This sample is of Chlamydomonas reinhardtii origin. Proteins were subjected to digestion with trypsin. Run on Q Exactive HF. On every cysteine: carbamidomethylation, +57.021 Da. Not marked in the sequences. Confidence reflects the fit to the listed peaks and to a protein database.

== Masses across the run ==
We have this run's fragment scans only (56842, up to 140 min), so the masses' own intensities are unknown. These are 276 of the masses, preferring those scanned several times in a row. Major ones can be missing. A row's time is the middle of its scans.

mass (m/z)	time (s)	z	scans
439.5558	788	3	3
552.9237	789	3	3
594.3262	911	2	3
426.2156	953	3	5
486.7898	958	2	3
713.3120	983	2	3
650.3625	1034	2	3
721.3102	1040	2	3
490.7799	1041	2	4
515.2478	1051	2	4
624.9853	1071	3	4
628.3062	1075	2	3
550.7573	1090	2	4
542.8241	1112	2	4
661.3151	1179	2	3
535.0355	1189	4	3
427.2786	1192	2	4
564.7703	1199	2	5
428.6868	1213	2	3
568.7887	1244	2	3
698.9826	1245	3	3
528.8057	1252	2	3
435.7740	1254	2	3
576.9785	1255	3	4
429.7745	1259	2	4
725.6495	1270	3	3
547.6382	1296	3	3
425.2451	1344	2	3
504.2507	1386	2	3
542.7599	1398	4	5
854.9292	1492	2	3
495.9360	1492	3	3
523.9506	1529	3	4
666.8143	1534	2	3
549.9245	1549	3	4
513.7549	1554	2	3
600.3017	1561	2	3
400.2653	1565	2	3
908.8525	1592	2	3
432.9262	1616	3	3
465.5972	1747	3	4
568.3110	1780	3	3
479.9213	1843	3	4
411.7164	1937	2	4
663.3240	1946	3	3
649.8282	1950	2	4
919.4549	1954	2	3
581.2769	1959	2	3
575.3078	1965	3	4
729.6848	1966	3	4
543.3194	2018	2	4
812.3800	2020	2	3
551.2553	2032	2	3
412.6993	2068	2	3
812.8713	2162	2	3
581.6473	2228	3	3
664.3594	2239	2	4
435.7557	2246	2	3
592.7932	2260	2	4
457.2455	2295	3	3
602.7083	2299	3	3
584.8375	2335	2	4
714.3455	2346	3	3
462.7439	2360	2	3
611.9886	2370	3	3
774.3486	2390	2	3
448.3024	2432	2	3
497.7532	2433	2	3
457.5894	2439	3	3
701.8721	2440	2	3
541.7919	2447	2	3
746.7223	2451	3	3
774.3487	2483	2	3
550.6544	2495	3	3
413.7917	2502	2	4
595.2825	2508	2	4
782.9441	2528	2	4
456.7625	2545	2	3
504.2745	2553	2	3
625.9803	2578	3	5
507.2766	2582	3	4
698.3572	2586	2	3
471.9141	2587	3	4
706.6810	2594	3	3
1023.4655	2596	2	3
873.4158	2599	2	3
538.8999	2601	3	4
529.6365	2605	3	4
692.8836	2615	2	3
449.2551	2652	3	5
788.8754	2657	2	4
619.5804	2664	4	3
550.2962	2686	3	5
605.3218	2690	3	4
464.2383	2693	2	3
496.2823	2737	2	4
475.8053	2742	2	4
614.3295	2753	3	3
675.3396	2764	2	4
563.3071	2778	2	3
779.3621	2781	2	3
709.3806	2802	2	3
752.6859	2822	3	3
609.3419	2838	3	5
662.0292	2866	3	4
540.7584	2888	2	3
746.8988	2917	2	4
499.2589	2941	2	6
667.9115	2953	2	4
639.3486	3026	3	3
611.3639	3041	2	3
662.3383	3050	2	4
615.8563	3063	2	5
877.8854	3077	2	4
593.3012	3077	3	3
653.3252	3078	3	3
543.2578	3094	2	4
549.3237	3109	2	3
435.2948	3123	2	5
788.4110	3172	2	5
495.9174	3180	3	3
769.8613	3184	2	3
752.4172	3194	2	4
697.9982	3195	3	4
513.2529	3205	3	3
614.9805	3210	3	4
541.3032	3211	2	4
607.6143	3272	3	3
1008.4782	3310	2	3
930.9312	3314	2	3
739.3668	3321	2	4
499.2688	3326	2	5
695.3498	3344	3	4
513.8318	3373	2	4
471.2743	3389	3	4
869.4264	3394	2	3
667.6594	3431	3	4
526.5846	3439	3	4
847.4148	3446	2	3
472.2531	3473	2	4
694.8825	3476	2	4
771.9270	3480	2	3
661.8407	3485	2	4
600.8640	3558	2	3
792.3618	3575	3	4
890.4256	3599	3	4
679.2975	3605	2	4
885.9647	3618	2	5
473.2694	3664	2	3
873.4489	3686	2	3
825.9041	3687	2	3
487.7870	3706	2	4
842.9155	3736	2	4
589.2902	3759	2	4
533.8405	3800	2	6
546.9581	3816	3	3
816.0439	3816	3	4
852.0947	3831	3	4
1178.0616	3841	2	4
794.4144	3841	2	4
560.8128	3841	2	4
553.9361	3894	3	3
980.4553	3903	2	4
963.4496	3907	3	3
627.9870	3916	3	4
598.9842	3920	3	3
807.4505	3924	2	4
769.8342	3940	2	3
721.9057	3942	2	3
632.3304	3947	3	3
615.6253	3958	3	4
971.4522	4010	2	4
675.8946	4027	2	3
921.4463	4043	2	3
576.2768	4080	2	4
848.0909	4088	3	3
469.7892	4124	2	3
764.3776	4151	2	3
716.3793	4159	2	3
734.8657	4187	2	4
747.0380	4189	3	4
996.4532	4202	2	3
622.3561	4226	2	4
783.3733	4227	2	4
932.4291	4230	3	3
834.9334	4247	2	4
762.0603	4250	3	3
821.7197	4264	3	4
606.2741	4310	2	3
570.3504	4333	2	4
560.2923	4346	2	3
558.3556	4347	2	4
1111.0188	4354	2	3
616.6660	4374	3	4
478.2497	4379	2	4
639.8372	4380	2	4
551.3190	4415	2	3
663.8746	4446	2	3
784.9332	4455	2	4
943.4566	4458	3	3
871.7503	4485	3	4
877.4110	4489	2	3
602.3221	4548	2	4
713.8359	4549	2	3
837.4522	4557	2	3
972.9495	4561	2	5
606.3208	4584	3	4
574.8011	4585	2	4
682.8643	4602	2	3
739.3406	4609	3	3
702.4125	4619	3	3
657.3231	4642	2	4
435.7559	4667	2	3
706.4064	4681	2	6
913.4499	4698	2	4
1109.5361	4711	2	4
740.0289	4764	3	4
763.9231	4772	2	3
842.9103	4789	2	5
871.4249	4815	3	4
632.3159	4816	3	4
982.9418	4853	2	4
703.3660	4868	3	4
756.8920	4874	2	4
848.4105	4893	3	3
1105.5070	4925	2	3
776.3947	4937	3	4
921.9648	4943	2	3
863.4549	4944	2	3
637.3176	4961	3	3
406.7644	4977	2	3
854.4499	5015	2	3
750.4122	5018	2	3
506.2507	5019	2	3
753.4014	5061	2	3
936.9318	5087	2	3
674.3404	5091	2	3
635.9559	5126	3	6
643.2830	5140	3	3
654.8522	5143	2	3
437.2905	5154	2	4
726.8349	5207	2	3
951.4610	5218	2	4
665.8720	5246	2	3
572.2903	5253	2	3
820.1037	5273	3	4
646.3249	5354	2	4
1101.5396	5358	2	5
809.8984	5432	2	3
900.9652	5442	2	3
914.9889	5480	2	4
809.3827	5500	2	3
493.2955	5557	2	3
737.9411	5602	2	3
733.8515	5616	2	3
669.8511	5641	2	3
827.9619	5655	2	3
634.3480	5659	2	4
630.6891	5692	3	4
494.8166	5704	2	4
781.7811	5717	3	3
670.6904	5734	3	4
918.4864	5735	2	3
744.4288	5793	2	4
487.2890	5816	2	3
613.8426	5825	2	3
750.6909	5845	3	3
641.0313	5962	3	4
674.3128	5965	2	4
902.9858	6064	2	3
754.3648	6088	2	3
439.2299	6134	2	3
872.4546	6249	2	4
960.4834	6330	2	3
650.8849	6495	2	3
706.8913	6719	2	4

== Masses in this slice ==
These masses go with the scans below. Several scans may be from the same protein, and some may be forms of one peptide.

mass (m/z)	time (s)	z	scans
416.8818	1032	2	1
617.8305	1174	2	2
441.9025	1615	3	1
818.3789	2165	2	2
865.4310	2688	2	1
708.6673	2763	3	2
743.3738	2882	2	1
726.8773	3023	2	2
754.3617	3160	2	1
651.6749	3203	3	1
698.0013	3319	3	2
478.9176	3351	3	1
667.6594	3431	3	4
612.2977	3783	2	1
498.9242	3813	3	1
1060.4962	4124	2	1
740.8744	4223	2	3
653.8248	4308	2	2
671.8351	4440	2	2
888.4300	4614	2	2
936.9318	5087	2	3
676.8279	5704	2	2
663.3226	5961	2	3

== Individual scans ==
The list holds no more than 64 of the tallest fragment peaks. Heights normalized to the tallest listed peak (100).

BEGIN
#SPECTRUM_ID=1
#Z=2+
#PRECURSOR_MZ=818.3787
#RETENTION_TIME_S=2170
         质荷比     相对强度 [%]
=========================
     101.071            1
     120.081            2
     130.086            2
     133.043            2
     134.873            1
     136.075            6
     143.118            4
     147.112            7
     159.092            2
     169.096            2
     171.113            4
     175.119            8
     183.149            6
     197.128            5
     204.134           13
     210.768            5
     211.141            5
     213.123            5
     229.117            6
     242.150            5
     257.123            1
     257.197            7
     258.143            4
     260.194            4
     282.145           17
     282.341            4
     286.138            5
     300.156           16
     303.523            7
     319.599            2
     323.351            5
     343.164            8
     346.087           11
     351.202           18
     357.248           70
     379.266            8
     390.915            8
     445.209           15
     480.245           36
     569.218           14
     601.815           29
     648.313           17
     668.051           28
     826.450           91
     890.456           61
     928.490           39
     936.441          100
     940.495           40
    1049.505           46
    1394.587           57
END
Possible sequences:
1) AGIDDDINDQVEFGK: high, 90%
Identified fragments: 101.071 is a2 | 120.081 is imm. F | 130.086 is y1-NH3 | 147.112 is y1 | 204.134 is y2 | 242.150 is b3 | 286.138 is internal GID | 346.087 is internal DDD | 351.202 is y3 | 480.245 is y4 | 569.218 is b6-H2O | 936.441 is y8

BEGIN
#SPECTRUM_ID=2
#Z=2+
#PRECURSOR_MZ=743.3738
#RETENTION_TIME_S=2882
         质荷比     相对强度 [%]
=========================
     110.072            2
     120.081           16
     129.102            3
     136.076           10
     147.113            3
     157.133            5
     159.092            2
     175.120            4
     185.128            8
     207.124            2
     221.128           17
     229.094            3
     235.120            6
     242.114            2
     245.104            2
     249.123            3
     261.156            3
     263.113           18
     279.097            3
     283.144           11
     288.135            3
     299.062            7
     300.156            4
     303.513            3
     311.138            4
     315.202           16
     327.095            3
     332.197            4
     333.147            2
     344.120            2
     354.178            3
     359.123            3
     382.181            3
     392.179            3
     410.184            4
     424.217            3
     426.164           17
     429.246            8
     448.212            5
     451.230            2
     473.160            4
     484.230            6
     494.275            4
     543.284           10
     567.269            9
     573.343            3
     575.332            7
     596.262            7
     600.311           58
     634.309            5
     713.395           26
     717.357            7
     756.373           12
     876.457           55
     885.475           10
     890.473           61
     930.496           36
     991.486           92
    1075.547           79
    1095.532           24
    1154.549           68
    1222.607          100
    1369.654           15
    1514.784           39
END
Possible sequences:
1) LAFYDYIGNNPAK: very high, 99%
Identified fragments: 120.081 is imm. F | 129.102 is y1-H2O | 136.076 is imm. Y | 147.113 is y1 | 157.133 is a2 | 185.128 is b2 | 315.202 is y3 | 332.197 is b3 | 392.179 is internal DYI | 426.164 is internal FYD | 429.246 is y4 | 543.284 is y5 | 600.311 is y6 | 713.395 is y7 | 876.457 is y8 | 991.486 is y9 | 1154.549 is y10

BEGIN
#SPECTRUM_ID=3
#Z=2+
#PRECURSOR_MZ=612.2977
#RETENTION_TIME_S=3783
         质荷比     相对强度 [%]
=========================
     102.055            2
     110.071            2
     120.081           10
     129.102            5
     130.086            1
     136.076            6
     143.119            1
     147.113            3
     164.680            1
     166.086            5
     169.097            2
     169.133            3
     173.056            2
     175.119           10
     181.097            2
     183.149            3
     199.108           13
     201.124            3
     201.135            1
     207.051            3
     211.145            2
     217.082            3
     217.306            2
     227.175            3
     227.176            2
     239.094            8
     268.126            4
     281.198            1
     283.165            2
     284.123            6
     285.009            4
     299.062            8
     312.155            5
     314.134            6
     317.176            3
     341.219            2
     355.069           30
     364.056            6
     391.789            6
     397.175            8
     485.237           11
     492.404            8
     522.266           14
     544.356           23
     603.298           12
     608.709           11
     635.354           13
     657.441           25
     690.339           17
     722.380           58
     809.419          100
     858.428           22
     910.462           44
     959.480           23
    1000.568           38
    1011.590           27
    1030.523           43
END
Possible sequences:
1) [Formyl]-LGDTSSLREAF: high, 90%
Identified fragments: 102.055 is imm. E | 120.081 is imm. F | 166.086 is y1 | 173.056 is internal GD | 181.097 is b2-H2O | 199.108 is b2 | 201.124 is internal SL | 217.082 is internal DT | 314.134 is b3 | 397.175 is b4-H2O | 485.237 is b9-H2O(2+) | 522.266 is y4 | 603.298 is parent-H2O(2+) | 635.354 is y5 | 722.380 is y6 | 809.419 is y7 | 858.428 is b8 | 910.462 is y8

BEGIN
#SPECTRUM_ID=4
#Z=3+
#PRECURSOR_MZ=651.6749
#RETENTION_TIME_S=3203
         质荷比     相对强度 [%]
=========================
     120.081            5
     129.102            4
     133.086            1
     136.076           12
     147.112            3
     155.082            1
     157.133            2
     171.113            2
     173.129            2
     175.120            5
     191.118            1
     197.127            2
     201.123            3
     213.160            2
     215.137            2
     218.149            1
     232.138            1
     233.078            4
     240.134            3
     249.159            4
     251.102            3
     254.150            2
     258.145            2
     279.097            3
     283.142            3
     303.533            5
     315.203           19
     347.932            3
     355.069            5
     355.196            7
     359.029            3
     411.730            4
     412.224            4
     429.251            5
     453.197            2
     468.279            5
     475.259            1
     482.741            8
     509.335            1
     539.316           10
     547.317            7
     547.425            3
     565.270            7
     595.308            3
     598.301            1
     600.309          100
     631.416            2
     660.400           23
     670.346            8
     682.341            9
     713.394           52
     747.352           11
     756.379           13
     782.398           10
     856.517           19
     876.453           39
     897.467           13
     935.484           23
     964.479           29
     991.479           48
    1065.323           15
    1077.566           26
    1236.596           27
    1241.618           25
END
Against scan 2, this peptide measures about 467.27 Da heavier. The peaks in common include that scan's y1, y3, y4, y6, y7, y8 and y9.
Possible sequences:
1) IPEKLAFYDYIGNNPAK: very high, 99%
Identified fragments: 120.081 is imm. F | 129.102 is y1-H2O | 136.076 is imm. Y | 147.112 is y1 | 171.113 is internal IG | 201.123 is y2-NH3 | 218.149 is y2 | 240.134 is internal EK-H2O | 251.102 is internal YD-CO | 258.145 is internal EK | 279.097 is internal YD | 283.142 is internal NPA | 315.203 is y3 | 355.196 is internal PEK | 412.224 is y4-NH3 | 429.251 is y4 | 468.279 is b4 | 539.316 is internal PEKLA | 600.309 is y6 | 713.394 is y7 | 876.453 is y8 | 991.479 is y9 | 1077.566 is b9

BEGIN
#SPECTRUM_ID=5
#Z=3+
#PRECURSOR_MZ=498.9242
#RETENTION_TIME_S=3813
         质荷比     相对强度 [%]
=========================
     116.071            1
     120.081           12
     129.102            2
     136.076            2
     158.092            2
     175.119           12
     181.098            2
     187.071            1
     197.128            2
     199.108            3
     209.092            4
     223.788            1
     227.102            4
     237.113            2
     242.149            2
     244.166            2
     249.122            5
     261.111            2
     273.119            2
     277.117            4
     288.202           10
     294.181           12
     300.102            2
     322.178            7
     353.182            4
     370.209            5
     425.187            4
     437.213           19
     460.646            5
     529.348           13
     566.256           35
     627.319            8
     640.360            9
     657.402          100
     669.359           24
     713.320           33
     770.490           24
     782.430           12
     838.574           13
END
Possible sequences:
1) [Acetyl]-KAQLGEIFEFDR: moderate, 70%
Identified fragments: 120.081 is imm. F | 158.092 is y1-NH3 | 175.119 is y1 | 187.071 is internal GE | 242.149 is b2 | 249.122 is internal FE-CO | 273.119 is y2-NH3 | 277.117 is internal FE | 353.182 is b3-NH3 | 370.209 is b3 | 437.213 is y3 | 566.256 is y4 | 627.319 is y10(2+) | 669.359 is b6 | 713.320 is y5 | 782.430 is b7

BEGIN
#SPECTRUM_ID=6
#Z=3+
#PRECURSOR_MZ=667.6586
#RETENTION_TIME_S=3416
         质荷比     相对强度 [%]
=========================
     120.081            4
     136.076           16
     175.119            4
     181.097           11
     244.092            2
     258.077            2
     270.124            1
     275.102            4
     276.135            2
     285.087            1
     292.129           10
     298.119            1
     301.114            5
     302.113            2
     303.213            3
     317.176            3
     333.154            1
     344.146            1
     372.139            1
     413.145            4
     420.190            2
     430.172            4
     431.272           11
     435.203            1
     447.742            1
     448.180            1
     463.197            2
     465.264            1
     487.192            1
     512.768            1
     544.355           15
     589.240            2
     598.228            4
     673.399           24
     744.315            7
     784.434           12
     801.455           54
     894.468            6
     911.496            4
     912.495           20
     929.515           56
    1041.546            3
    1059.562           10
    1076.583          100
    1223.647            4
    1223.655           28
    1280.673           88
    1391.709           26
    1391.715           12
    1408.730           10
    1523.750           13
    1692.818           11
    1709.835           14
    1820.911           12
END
Possible sequences:
1) YQWDQGFFQQEIQKR: very high, 99%
Identified fragments: 120.081 is imm. F | 136.076 is imm. Y | 175.119 is y1 | 244.092 is internal DQ | 275.102 is b2-NH3 | 276.135 is internal FQ | 292.129 is b2 | 301.114 is internal DQG | 302.113 is internal WD | 303.213 is y2 | 333.154 is internal QGF | 430.172 is internal QWD | 431.272 is y3 | 448.180 is internal DQGF | 465.264 is y7(2+) | 487.192 is internal WDQG | 544.355 is y4 | 673.399 is y5 | 784.434 is y6-NH3 | 801.455 is y6 | 912.495 is y7-NH3 | 929.515 is y7 | 1059.562 is y8-NH3 | 1076.583 is y8 | 1223.655 is y9 | 1280.673 is y10 | 1391.709 is y11-NH3 | 1408.730 is y11 | 1523.750 is y12 | 1692.818 is y13-NH3 | 1709.835 is y13

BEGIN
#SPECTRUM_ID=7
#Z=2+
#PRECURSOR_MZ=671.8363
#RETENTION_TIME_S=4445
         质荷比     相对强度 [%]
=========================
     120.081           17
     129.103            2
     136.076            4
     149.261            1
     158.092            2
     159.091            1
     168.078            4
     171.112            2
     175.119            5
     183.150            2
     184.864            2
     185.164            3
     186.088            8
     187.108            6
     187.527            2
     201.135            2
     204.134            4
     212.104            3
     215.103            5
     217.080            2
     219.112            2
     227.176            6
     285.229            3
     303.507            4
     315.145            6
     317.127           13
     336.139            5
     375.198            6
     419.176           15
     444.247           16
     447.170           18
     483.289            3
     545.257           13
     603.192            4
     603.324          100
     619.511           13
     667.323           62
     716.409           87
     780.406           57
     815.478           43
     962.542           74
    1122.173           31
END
Possible sequences:
1) QGMFVLPFM[Oxidation]TR: very high, 99%
Identified fragments: 120.081 is imm. F | 158.092 is a2 | 168.078 is b2-H2O | 175.119 is y1 | 186.088 is b2 | 317.127 is b3 | 336.139 is internal GMF | 447.170 is b4-NH3 | 545.257 is b5-H2O | 603.324 is y5-CH4SO | 667.323 is y5 | 716.409 is y6-CH4SO | 780.406 is y6 | 815.478 is y7-CH4SO | 962.542 is y8-CH4SO

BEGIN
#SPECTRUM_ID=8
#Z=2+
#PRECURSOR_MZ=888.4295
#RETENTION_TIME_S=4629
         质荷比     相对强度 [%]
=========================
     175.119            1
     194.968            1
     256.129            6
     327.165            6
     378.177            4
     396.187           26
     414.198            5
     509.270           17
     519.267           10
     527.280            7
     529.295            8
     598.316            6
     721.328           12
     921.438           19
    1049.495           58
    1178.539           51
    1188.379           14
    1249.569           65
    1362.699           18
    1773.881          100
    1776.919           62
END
Possible sequences:
1) [Formyl]-VQASLAEGASLSDAWSR: high, 90%
Identified fragments: 175.119 is y1 | 256.129 is b2 | 327.165 is b3 | 396.187 is b4-H2O | 414.198 is b4 | 509.270 is b5-H2O | 519.267 is y4 | 527.280 is b5 | 598.316 is b6 | 721.328 is y6 | 921.438 is y8 | 1049.495 is y10 | 1178.539 is y11 | 1249.569 is y12

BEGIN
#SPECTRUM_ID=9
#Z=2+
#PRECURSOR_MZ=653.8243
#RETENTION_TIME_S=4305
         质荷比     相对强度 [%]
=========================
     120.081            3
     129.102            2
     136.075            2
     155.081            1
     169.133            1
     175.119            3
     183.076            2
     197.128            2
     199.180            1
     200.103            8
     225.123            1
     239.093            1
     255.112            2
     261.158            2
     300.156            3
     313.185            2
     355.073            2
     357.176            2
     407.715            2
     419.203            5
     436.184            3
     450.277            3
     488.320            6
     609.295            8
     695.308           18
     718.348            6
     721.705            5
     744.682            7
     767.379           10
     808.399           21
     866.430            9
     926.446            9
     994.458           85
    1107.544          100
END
Possible sequences:
1) AQLGEIFEFD[Dehydrated]R: high, 90%
Identified fragments: 120.081 is imm. F | 175.119 is y1 | 183.076 is b2-NH3 | 200.103 is b2 | 255.112 is y2-NH3 | 261.158 is internal IF | 300.156 is internal LGE | 313.185 is b3 | 419.203 is y3 | 609.295 is y10-H2O(2+) | 695.308 is y5 | 808.399 is y6 | 994.458 is y8 | 1107.544 is y9

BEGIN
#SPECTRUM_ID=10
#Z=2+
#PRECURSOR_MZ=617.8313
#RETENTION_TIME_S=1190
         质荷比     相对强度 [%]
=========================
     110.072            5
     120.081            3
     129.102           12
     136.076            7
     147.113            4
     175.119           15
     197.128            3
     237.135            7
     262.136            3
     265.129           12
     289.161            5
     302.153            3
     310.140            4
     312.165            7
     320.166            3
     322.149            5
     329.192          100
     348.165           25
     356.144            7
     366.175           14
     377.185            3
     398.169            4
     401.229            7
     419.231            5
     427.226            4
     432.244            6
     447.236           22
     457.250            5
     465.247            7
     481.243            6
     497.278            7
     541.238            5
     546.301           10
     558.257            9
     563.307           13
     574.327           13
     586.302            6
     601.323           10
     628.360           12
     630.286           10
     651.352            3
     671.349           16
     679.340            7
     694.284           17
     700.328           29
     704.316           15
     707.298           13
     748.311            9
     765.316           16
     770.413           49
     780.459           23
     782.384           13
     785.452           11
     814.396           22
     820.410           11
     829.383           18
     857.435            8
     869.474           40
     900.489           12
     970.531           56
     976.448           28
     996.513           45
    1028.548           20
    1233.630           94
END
Possible sequences:
1) [Formyl]-VHTVVINDPGR: high, 90%
Identified fragments: 110.072 is imm. H | 175.119 is y1 | 237.135 is a2 | 265.129 is b2 | 312.165 is y3-NH3 | 329.192 is y3 | 348.165 is b3-H2O | 366.175 is b3 | 447.236 is b4-H2O | 465.247 is b4 | 541.238 is y5-NH3 | 546.301 is b5-H2O | 558.257 is y5 | 671.349 is y6 | 770.413 is y7 | 869.474 is y8 | 970.531 is y9

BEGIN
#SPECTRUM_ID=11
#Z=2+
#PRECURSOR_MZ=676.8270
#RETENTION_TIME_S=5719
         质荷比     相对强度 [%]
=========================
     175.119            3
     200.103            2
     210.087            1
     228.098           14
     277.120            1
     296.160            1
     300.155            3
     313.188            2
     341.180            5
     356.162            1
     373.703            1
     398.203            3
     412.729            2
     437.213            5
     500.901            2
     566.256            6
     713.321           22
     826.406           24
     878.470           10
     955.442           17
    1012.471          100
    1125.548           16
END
Possible sequences:
1) [Formyl]-AQLGEIFEFDR: high, 85%
Identified fragments: 175.119 is y1 | 200.103 is a2 | 210.087 is b2-H2O | 228.098 is b2 | 277.120 is internal FE | 300.155 is internal LGE | 313.188 is a3 | 341.180 is b3 | 398.203 is b4 | 437.213 is y3 | 566.256 is y4 | 713.321 is y5 | 826.406 is y6 | 955.442 is y7 | 1012.471 is y8 | 1125.548 is y9

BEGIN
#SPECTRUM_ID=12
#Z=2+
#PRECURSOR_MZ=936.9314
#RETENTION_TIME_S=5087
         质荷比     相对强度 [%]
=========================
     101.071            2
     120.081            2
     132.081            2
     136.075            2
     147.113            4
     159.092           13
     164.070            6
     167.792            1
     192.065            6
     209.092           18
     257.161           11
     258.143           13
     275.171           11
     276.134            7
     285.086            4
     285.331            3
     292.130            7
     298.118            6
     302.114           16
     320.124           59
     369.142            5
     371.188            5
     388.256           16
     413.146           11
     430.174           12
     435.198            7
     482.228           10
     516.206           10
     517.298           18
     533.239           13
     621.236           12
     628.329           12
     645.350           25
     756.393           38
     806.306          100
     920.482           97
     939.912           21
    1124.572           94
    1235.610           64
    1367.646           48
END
Possible sequences:
1) [Formyl]-YQWDQGFFQQEIQK: high, 90%
Identified fragments: 101.071 is imm. Q | 120.081 is imm. F | 136.075 is imm. Y | 147.113 is y1 | 159.092 is imm. W | 164.070 is a1 | 192.065 is b1 | 257.161 is y2-H2O | 258.143 is y2-NH3 | 275.171 is y2 | 276.134 is internal FQ | 292.130 is a2 | 302.114 is b2-H2O | 320.124 is b2 | 388.256 is y3 | 430.174 is internal QWD | 517.298 is y4 | 533.239 is internal FQQE | 621.236 is b4 | 628.329 is y5-NH3 | 645.350 is y5 | 756.393 is y6-NH3 | 806.306 is b6 | 920.482 is y7 | 1124.572 is y9 | 1235.610 is y10-NH3 | 1367.646 is y11

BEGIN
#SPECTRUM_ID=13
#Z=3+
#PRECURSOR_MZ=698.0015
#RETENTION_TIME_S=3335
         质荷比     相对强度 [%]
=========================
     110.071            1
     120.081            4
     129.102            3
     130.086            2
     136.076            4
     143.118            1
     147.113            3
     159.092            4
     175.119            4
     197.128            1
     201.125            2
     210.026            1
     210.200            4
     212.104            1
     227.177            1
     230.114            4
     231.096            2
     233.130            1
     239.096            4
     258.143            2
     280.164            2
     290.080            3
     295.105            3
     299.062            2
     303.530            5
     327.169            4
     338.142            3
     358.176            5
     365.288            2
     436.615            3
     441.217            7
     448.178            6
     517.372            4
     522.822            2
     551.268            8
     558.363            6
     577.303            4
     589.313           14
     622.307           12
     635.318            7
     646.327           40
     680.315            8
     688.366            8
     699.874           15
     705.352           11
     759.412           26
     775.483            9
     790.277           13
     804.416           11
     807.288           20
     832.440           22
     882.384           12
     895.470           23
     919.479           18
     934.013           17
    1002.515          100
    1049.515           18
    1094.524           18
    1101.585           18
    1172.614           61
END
Possible sequences:
1) TGAM[Oxidation]NSGDGIAVGWLGHASFK: high, 90%
Identified fragments: 110.071 is imm. H | 120.081 is imm. F | 129.102 is y1-H2O | 130.086 is y1-NH3 | 147.113 is y1 | 159.092 is imm. W | 212.104 is b3-H2O | 230.114 is b3 | 589.313 is y5 | 646.327 is y6 | 759.412 is y7 | 790.277 is b9-NH3 | 807.288 is b9 | 1002.515 is y9 | 1101.585 is y10 | 1172.614 is y11

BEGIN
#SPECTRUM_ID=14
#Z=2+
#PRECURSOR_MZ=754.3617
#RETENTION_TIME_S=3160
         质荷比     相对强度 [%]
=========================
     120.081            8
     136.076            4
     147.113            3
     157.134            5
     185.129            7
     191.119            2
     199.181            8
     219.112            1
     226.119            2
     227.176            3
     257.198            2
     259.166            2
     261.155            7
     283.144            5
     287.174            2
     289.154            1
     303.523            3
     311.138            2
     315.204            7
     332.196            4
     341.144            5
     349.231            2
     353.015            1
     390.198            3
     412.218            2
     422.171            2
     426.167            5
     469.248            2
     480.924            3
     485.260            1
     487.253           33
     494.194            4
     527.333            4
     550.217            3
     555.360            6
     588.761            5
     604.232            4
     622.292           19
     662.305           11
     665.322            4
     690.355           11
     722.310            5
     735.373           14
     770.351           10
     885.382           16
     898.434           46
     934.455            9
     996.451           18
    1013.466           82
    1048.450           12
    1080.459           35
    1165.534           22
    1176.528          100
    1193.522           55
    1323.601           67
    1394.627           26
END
Possible sequences: no confident match

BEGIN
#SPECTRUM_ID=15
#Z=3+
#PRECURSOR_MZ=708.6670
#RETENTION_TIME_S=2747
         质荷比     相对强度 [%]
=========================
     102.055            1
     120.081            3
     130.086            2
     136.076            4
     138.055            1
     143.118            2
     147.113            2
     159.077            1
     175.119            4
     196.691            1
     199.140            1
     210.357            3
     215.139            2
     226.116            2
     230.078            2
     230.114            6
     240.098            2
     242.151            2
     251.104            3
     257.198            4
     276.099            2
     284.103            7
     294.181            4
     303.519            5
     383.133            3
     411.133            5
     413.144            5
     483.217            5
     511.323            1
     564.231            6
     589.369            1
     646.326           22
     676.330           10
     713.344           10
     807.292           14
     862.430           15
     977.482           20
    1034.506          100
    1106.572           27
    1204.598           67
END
Possible sequences:
1) TGAM[Oxidation]NSGDGIAVGW[Dioxidation]LGHASFK: low, 40%
Identified fragments: 120.081 is imm. F | 130.086 is y1-NH3 | 147.113 is y1 | 159.077 is b2 | 230.078 is internal GDG | 230.114 is b3 | 242.151 is internal GIA | 276.099 is internal GW[Dioxidation] | 294.181 is y2 | 646.326 is y6 | 807.292 is b9 | 977.482 is y8 | 1034.506 is y9 | 1204.598 is y11

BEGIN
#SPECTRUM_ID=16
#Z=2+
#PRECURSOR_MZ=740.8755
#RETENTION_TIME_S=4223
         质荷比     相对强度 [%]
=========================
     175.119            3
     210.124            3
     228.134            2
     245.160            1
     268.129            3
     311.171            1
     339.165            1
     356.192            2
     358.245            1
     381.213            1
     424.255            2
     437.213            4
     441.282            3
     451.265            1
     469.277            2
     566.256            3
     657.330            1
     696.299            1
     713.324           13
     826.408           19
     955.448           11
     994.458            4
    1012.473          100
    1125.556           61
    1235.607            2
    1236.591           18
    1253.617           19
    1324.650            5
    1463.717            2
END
Relative to scan 11, this peptide measures about 128.10 Da heavier. The peaks in common include that scan's y1, y3, y4, y5, y6, y7, y8 and y9. Moved by the same mass: scan 11's b2 to 356.192 (b3 here), b3 to 469.277 (b4 here).
Possible sequences:
1) [Formyl]-KAQLGEIFEFDR: high, 85%
Identified fragments: 175.119 is y1 | 210.124 is b2-H2O | 228.134 is b2 | 339.165 is b3-NH3 | 356.192 is b3 | 437.213 is y3 | 441.282 is a4 | 451.265 is b4-H2O | 469.277 is b4 | 566.256 is y4 | 696.299 is y5-NH3 | 713.324 is y5 | 826.408 is y6 | 955.448 is y7 | 994.458 is y8-H2O | 1012.473 is y8 | 1125.556 is y9 | 1235.607 is y10-H2O | 1236.591 is y10-NH3 | 1253.617 is y10 | 1324.650 is y11

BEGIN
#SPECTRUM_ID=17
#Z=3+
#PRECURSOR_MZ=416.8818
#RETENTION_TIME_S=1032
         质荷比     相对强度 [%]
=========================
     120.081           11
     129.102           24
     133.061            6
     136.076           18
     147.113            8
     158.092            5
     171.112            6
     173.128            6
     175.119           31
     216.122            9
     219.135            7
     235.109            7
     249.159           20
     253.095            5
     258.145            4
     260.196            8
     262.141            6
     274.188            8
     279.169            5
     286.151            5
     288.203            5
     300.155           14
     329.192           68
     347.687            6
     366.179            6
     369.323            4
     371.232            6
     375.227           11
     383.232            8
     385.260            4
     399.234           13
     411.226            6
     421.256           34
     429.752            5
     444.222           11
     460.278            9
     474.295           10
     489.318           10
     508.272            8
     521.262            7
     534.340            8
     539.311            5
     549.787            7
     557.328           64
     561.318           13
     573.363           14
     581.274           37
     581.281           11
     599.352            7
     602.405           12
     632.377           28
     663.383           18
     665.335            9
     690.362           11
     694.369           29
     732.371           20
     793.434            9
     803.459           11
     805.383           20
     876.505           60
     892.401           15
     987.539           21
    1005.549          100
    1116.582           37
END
Possible sequences:
1) DQEGRELFVR: very high, 99%
Identified fragments: 120.081 is imm. F | 158.092 is y1-NH3 | 175.119 is y1 | 274.188 is y2 | 399.234 is internal REL | 421.256 is y3 | 429.752 is y7-H2O(2+) | 534.340 is y4 | 663.383 is y5 | 876.505 is y7 | 987.539 is y8-H2O | 1005.549 is y8 | 1116.582 is y9-NH3
Likely co-fragmented peptide: GVVAEVIHDPGR (3+, m/z 416.89): 329.192 is y3 | 444.222 is y4 | 581.281 is y5 | 793.434 is y7

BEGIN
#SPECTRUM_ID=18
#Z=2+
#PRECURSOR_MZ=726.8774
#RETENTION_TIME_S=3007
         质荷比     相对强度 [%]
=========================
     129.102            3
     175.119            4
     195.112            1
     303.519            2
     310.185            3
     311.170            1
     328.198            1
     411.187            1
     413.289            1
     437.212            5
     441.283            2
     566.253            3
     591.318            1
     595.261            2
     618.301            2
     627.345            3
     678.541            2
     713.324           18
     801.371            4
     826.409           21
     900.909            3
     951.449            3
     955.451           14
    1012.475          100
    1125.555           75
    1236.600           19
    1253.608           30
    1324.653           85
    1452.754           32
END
Compared with scan 16, this peptide measures about 28.00 Da lighter. The peaks in common include that scan's y4, y5, y6, y7, y8, y9, y10 and y11. Shifted by that mass: that scan's b3 to 328.198, b4 to 441.283.
Possible sequences:
1) KAQLGEIFEFDR: very high, 99%
Identified fragments: 175.119 is y1 | 310.185 is b3-H2O | 311.170 is b3-NH3 | 328.198 is b3 | 413.289 is a4 | 437.212 is y3 | 441.283 is b4 | 566.253 is y4 | 618.301 is y10-H2O(2+) | 627.345 is b6 | 713.324 is y5 | 826.409 is y6 | 955.451 is y7 | 1012.475 is y8 | 1125.555 is y9 | 1253.608 is y10 | 1324.653 is y11 | 1452.754 is parent

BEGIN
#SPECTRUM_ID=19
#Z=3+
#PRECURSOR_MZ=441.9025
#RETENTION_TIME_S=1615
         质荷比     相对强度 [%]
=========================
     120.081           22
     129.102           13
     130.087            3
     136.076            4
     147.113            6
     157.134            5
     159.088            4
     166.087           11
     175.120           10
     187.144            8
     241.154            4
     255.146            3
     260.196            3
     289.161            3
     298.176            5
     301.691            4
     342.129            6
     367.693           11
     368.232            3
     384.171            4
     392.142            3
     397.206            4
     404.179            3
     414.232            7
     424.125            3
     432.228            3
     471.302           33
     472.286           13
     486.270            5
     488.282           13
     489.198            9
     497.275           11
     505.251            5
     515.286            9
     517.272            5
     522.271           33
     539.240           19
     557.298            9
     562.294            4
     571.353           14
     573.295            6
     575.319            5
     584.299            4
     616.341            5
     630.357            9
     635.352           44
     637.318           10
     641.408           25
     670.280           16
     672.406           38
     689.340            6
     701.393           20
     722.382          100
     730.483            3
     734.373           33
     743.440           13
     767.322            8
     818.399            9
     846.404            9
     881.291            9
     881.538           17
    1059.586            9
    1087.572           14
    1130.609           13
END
Against scan 3, the neutral mass is about 100.10 Da heavier. Shared peaks include that scan's y1, y4, y5 and y6. Moved by the same mass: that scan's b3 to 414.232 (b4 here).
Possible sequences:
1) KLGDTSSLREAF: very high, 99%
Identified fragments: 120.081 is imm. F | 166.087 is y1 | 397.206 is b4-NH3 | 414.232 is b4 | 486.270 is internal SLRE | 497.275 is b5-H2O | 515.286 is b5 | 522.271 is y4 | 584.299 is b6-H2O | 635.352 is y5 | 689.340 is b7 | 722.382 is y6 | 1059.586 is a10 | 1087.572 is b10

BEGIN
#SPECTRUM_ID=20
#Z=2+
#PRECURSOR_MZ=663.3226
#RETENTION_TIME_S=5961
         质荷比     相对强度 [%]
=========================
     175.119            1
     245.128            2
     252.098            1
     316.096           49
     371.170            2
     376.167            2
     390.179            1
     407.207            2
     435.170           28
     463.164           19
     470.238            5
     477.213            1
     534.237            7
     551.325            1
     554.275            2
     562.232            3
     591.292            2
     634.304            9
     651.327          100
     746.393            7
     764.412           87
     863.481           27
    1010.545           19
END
Possible sequences:
1) [Gln->pyro-Glu]-QGM[Oxidation]FVLPFMTR: very high, 99%
Identified fragments: 175.119 is y1 | 245.128 is internal PF | 252.098 is b3-CH4SO | 316.096 is b3 | 376.167 is internal PFM | 390.179 is y3-NH3 | 407.207 is y3 | 435.170 is a4 | 463.164 is b4 | 477.213 is internal PFMT | 534.237 is a5 | 554.275 is y4 | 562.232 is b5 | 634.304 is y5-NH3 | 651.327 is y5 | 764.412 is y6 | 863.481 is y7 | 1010.545 is y8

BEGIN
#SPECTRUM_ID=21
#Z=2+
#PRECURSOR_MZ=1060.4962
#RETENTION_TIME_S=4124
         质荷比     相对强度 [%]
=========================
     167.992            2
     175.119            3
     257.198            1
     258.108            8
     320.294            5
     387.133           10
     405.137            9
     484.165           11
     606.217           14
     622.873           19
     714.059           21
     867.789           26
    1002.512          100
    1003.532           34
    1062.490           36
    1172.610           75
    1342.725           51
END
Possible sequences:
1) [Formyl]-TGAM[Oxidation]NSGDGIAVGWLGHASFK: very low, 35%
Identified fragments: 258.108 is b3 | 387.133 is b4-H2O | 405.137 is b4 | 606.217 is b6 | 1002.512 is y9 | 1172.610 is y11 | 1342.725 is y13

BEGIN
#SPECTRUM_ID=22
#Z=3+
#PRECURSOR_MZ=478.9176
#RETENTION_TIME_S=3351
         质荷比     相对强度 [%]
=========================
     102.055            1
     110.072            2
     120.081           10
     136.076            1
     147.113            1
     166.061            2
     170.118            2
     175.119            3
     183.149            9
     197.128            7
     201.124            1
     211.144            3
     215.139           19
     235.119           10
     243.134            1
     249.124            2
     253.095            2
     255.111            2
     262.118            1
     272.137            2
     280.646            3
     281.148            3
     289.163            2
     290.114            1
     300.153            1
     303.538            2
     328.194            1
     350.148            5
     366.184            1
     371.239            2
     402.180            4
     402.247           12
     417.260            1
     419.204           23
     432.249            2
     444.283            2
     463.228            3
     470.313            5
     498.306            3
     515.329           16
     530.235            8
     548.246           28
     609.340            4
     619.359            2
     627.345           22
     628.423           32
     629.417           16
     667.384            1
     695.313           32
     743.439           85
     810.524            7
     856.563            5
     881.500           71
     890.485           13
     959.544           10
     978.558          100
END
Relative to scan 18, this peptide measures about 18.01 Da lighter. The peaks in common include scan 18's b3, b6 and y1. Moved by the same mass: that scan's y3 to 419.204, y4 to 548.246, y5 to 695.313.
Possible sequences:
1) KAQLGEIFEFD[Dehydrated]R: high, 90%
Identified fragments: 102.055 is imm. E | 120.081 is imm. F | 175.119 is y1 | 255.111 is y2-NH3 | 272.137 is y2 | 300.153 is internal LGE | 328.194 is b3 | 402.180 is y3-NH3 | 419.204 is y3 | 498.306 is b5 | 530.235 is y4-H2O | 548.246 is y4 | 609.340 is b6-H2O | 627.345 is b6 | 695.313 is y5

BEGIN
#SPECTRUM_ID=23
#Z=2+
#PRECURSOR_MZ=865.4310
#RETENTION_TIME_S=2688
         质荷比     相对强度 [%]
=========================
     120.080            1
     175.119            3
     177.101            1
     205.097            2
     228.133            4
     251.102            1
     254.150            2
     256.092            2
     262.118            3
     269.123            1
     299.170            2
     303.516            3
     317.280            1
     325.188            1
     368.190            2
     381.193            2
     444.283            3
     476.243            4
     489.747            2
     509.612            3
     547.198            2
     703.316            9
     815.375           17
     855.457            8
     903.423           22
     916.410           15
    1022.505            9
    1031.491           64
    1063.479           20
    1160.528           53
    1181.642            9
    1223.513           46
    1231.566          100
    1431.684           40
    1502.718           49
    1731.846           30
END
Possible sequences:
1) VQASLAEGASLSD[Dehydrated]AWSR: low, 55%
2) VQASLAEGASLSDAWS[Dehydrated]R: very low, 15%
3) VQASLAEGASLS[Dehydrated]DAWSR: very low, 15%
Too few site-determining ions to place the modification firmly.
Identified fragments, assuming the first: 175.119 is y1 | 228.133 is b2 | 256.092 is internal SD[Dehydrated]A | 299.170 is b3 | 368.190 is b4-H2O | 703.316 is y6 | 903.423 is y8 | 1031.491 is y10 | 1160.528 is y11 | 1231.566 is y12 | 1431.684 is y14 | 1502.718 is y15

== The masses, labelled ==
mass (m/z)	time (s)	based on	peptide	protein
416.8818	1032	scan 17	DQEGRELFVR	psbB
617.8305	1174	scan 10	[Formyl]-VHTVVINDPGR	psbB
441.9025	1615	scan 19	KLGDTSSLREAF	psbB
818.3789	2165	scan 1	AGIDDDINDQVEFGK	psbB
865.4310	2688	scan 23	VQASLAEGASLSD[Dehydrated]AWSR (site uncertain)	psbB
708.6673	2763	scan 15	TGAM[Oxidation]NSGDGIAVGW[Dioxidation]LGHASFK (only a guess)	psbB, if the peptide is right
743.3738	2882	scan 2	LAFYDYIGNNPAK	psbB
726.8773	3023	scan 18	KAQLGEIFEFDR	psbB
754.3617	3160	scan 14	unknown	-
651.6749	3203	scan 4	IPEKLAFYDYIGNNPAK	psbB
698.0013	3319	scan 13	TGAM[Oxidation]NSGDGIAVGWLGHASFK	psbB
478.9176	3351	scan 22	KAQLGEIFEFD[Dehydrated]R	psbB
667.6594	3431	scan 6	YQWDQGFFQQEIQKR	psbB
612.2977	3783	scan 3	[Formyl]-LGDTSSLREAF	psbB
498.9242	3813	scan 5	[Acetyl]-KAQLGEIFEFDR (uncertain)	psbB, if the peptide is right
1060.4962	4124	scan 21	[Formyl]-TGAM[Oxidation]NSGDGIAVGWLGHASFK (only a guess)	psbB, if the peptide is right
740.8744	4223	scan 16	[Formyl]-KAQLGEIFEFDR	psbB
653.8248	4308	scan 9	AQLGEIFEFD[Dehydrated]R	psbB
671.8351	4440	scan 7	QGMFVLPFM[Oxidation]TR	psbB
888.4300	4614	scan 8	[Formyl]-VQASLAEGASLSDAWSR	psbB
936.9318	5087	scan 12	[Formyl]-YQWDQGFFQQEIQK	psbB
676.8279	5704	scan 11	[Formyl]-AQLGEIFEFDR	psbB
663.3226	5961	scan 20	[Gln->pyro-Glu]-QGM[Oxidation]FVLPFMTR	psbB

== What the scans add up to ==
- Scans 1, 2, 3, 4, 6, 7, 8, 9, 10, 11, 12, 13, 16, 17, 18, 19, 20, 22 and 23: 14 peptides of Photosystem II CP47 reaction center protein (psbB, P37255). These scans cover residues 8-18, 58-68, 273-321, 327-357, 423-434, 480-494 and 497-508 of its 508 residues. Scans 5, 15 and 21 may belong here too.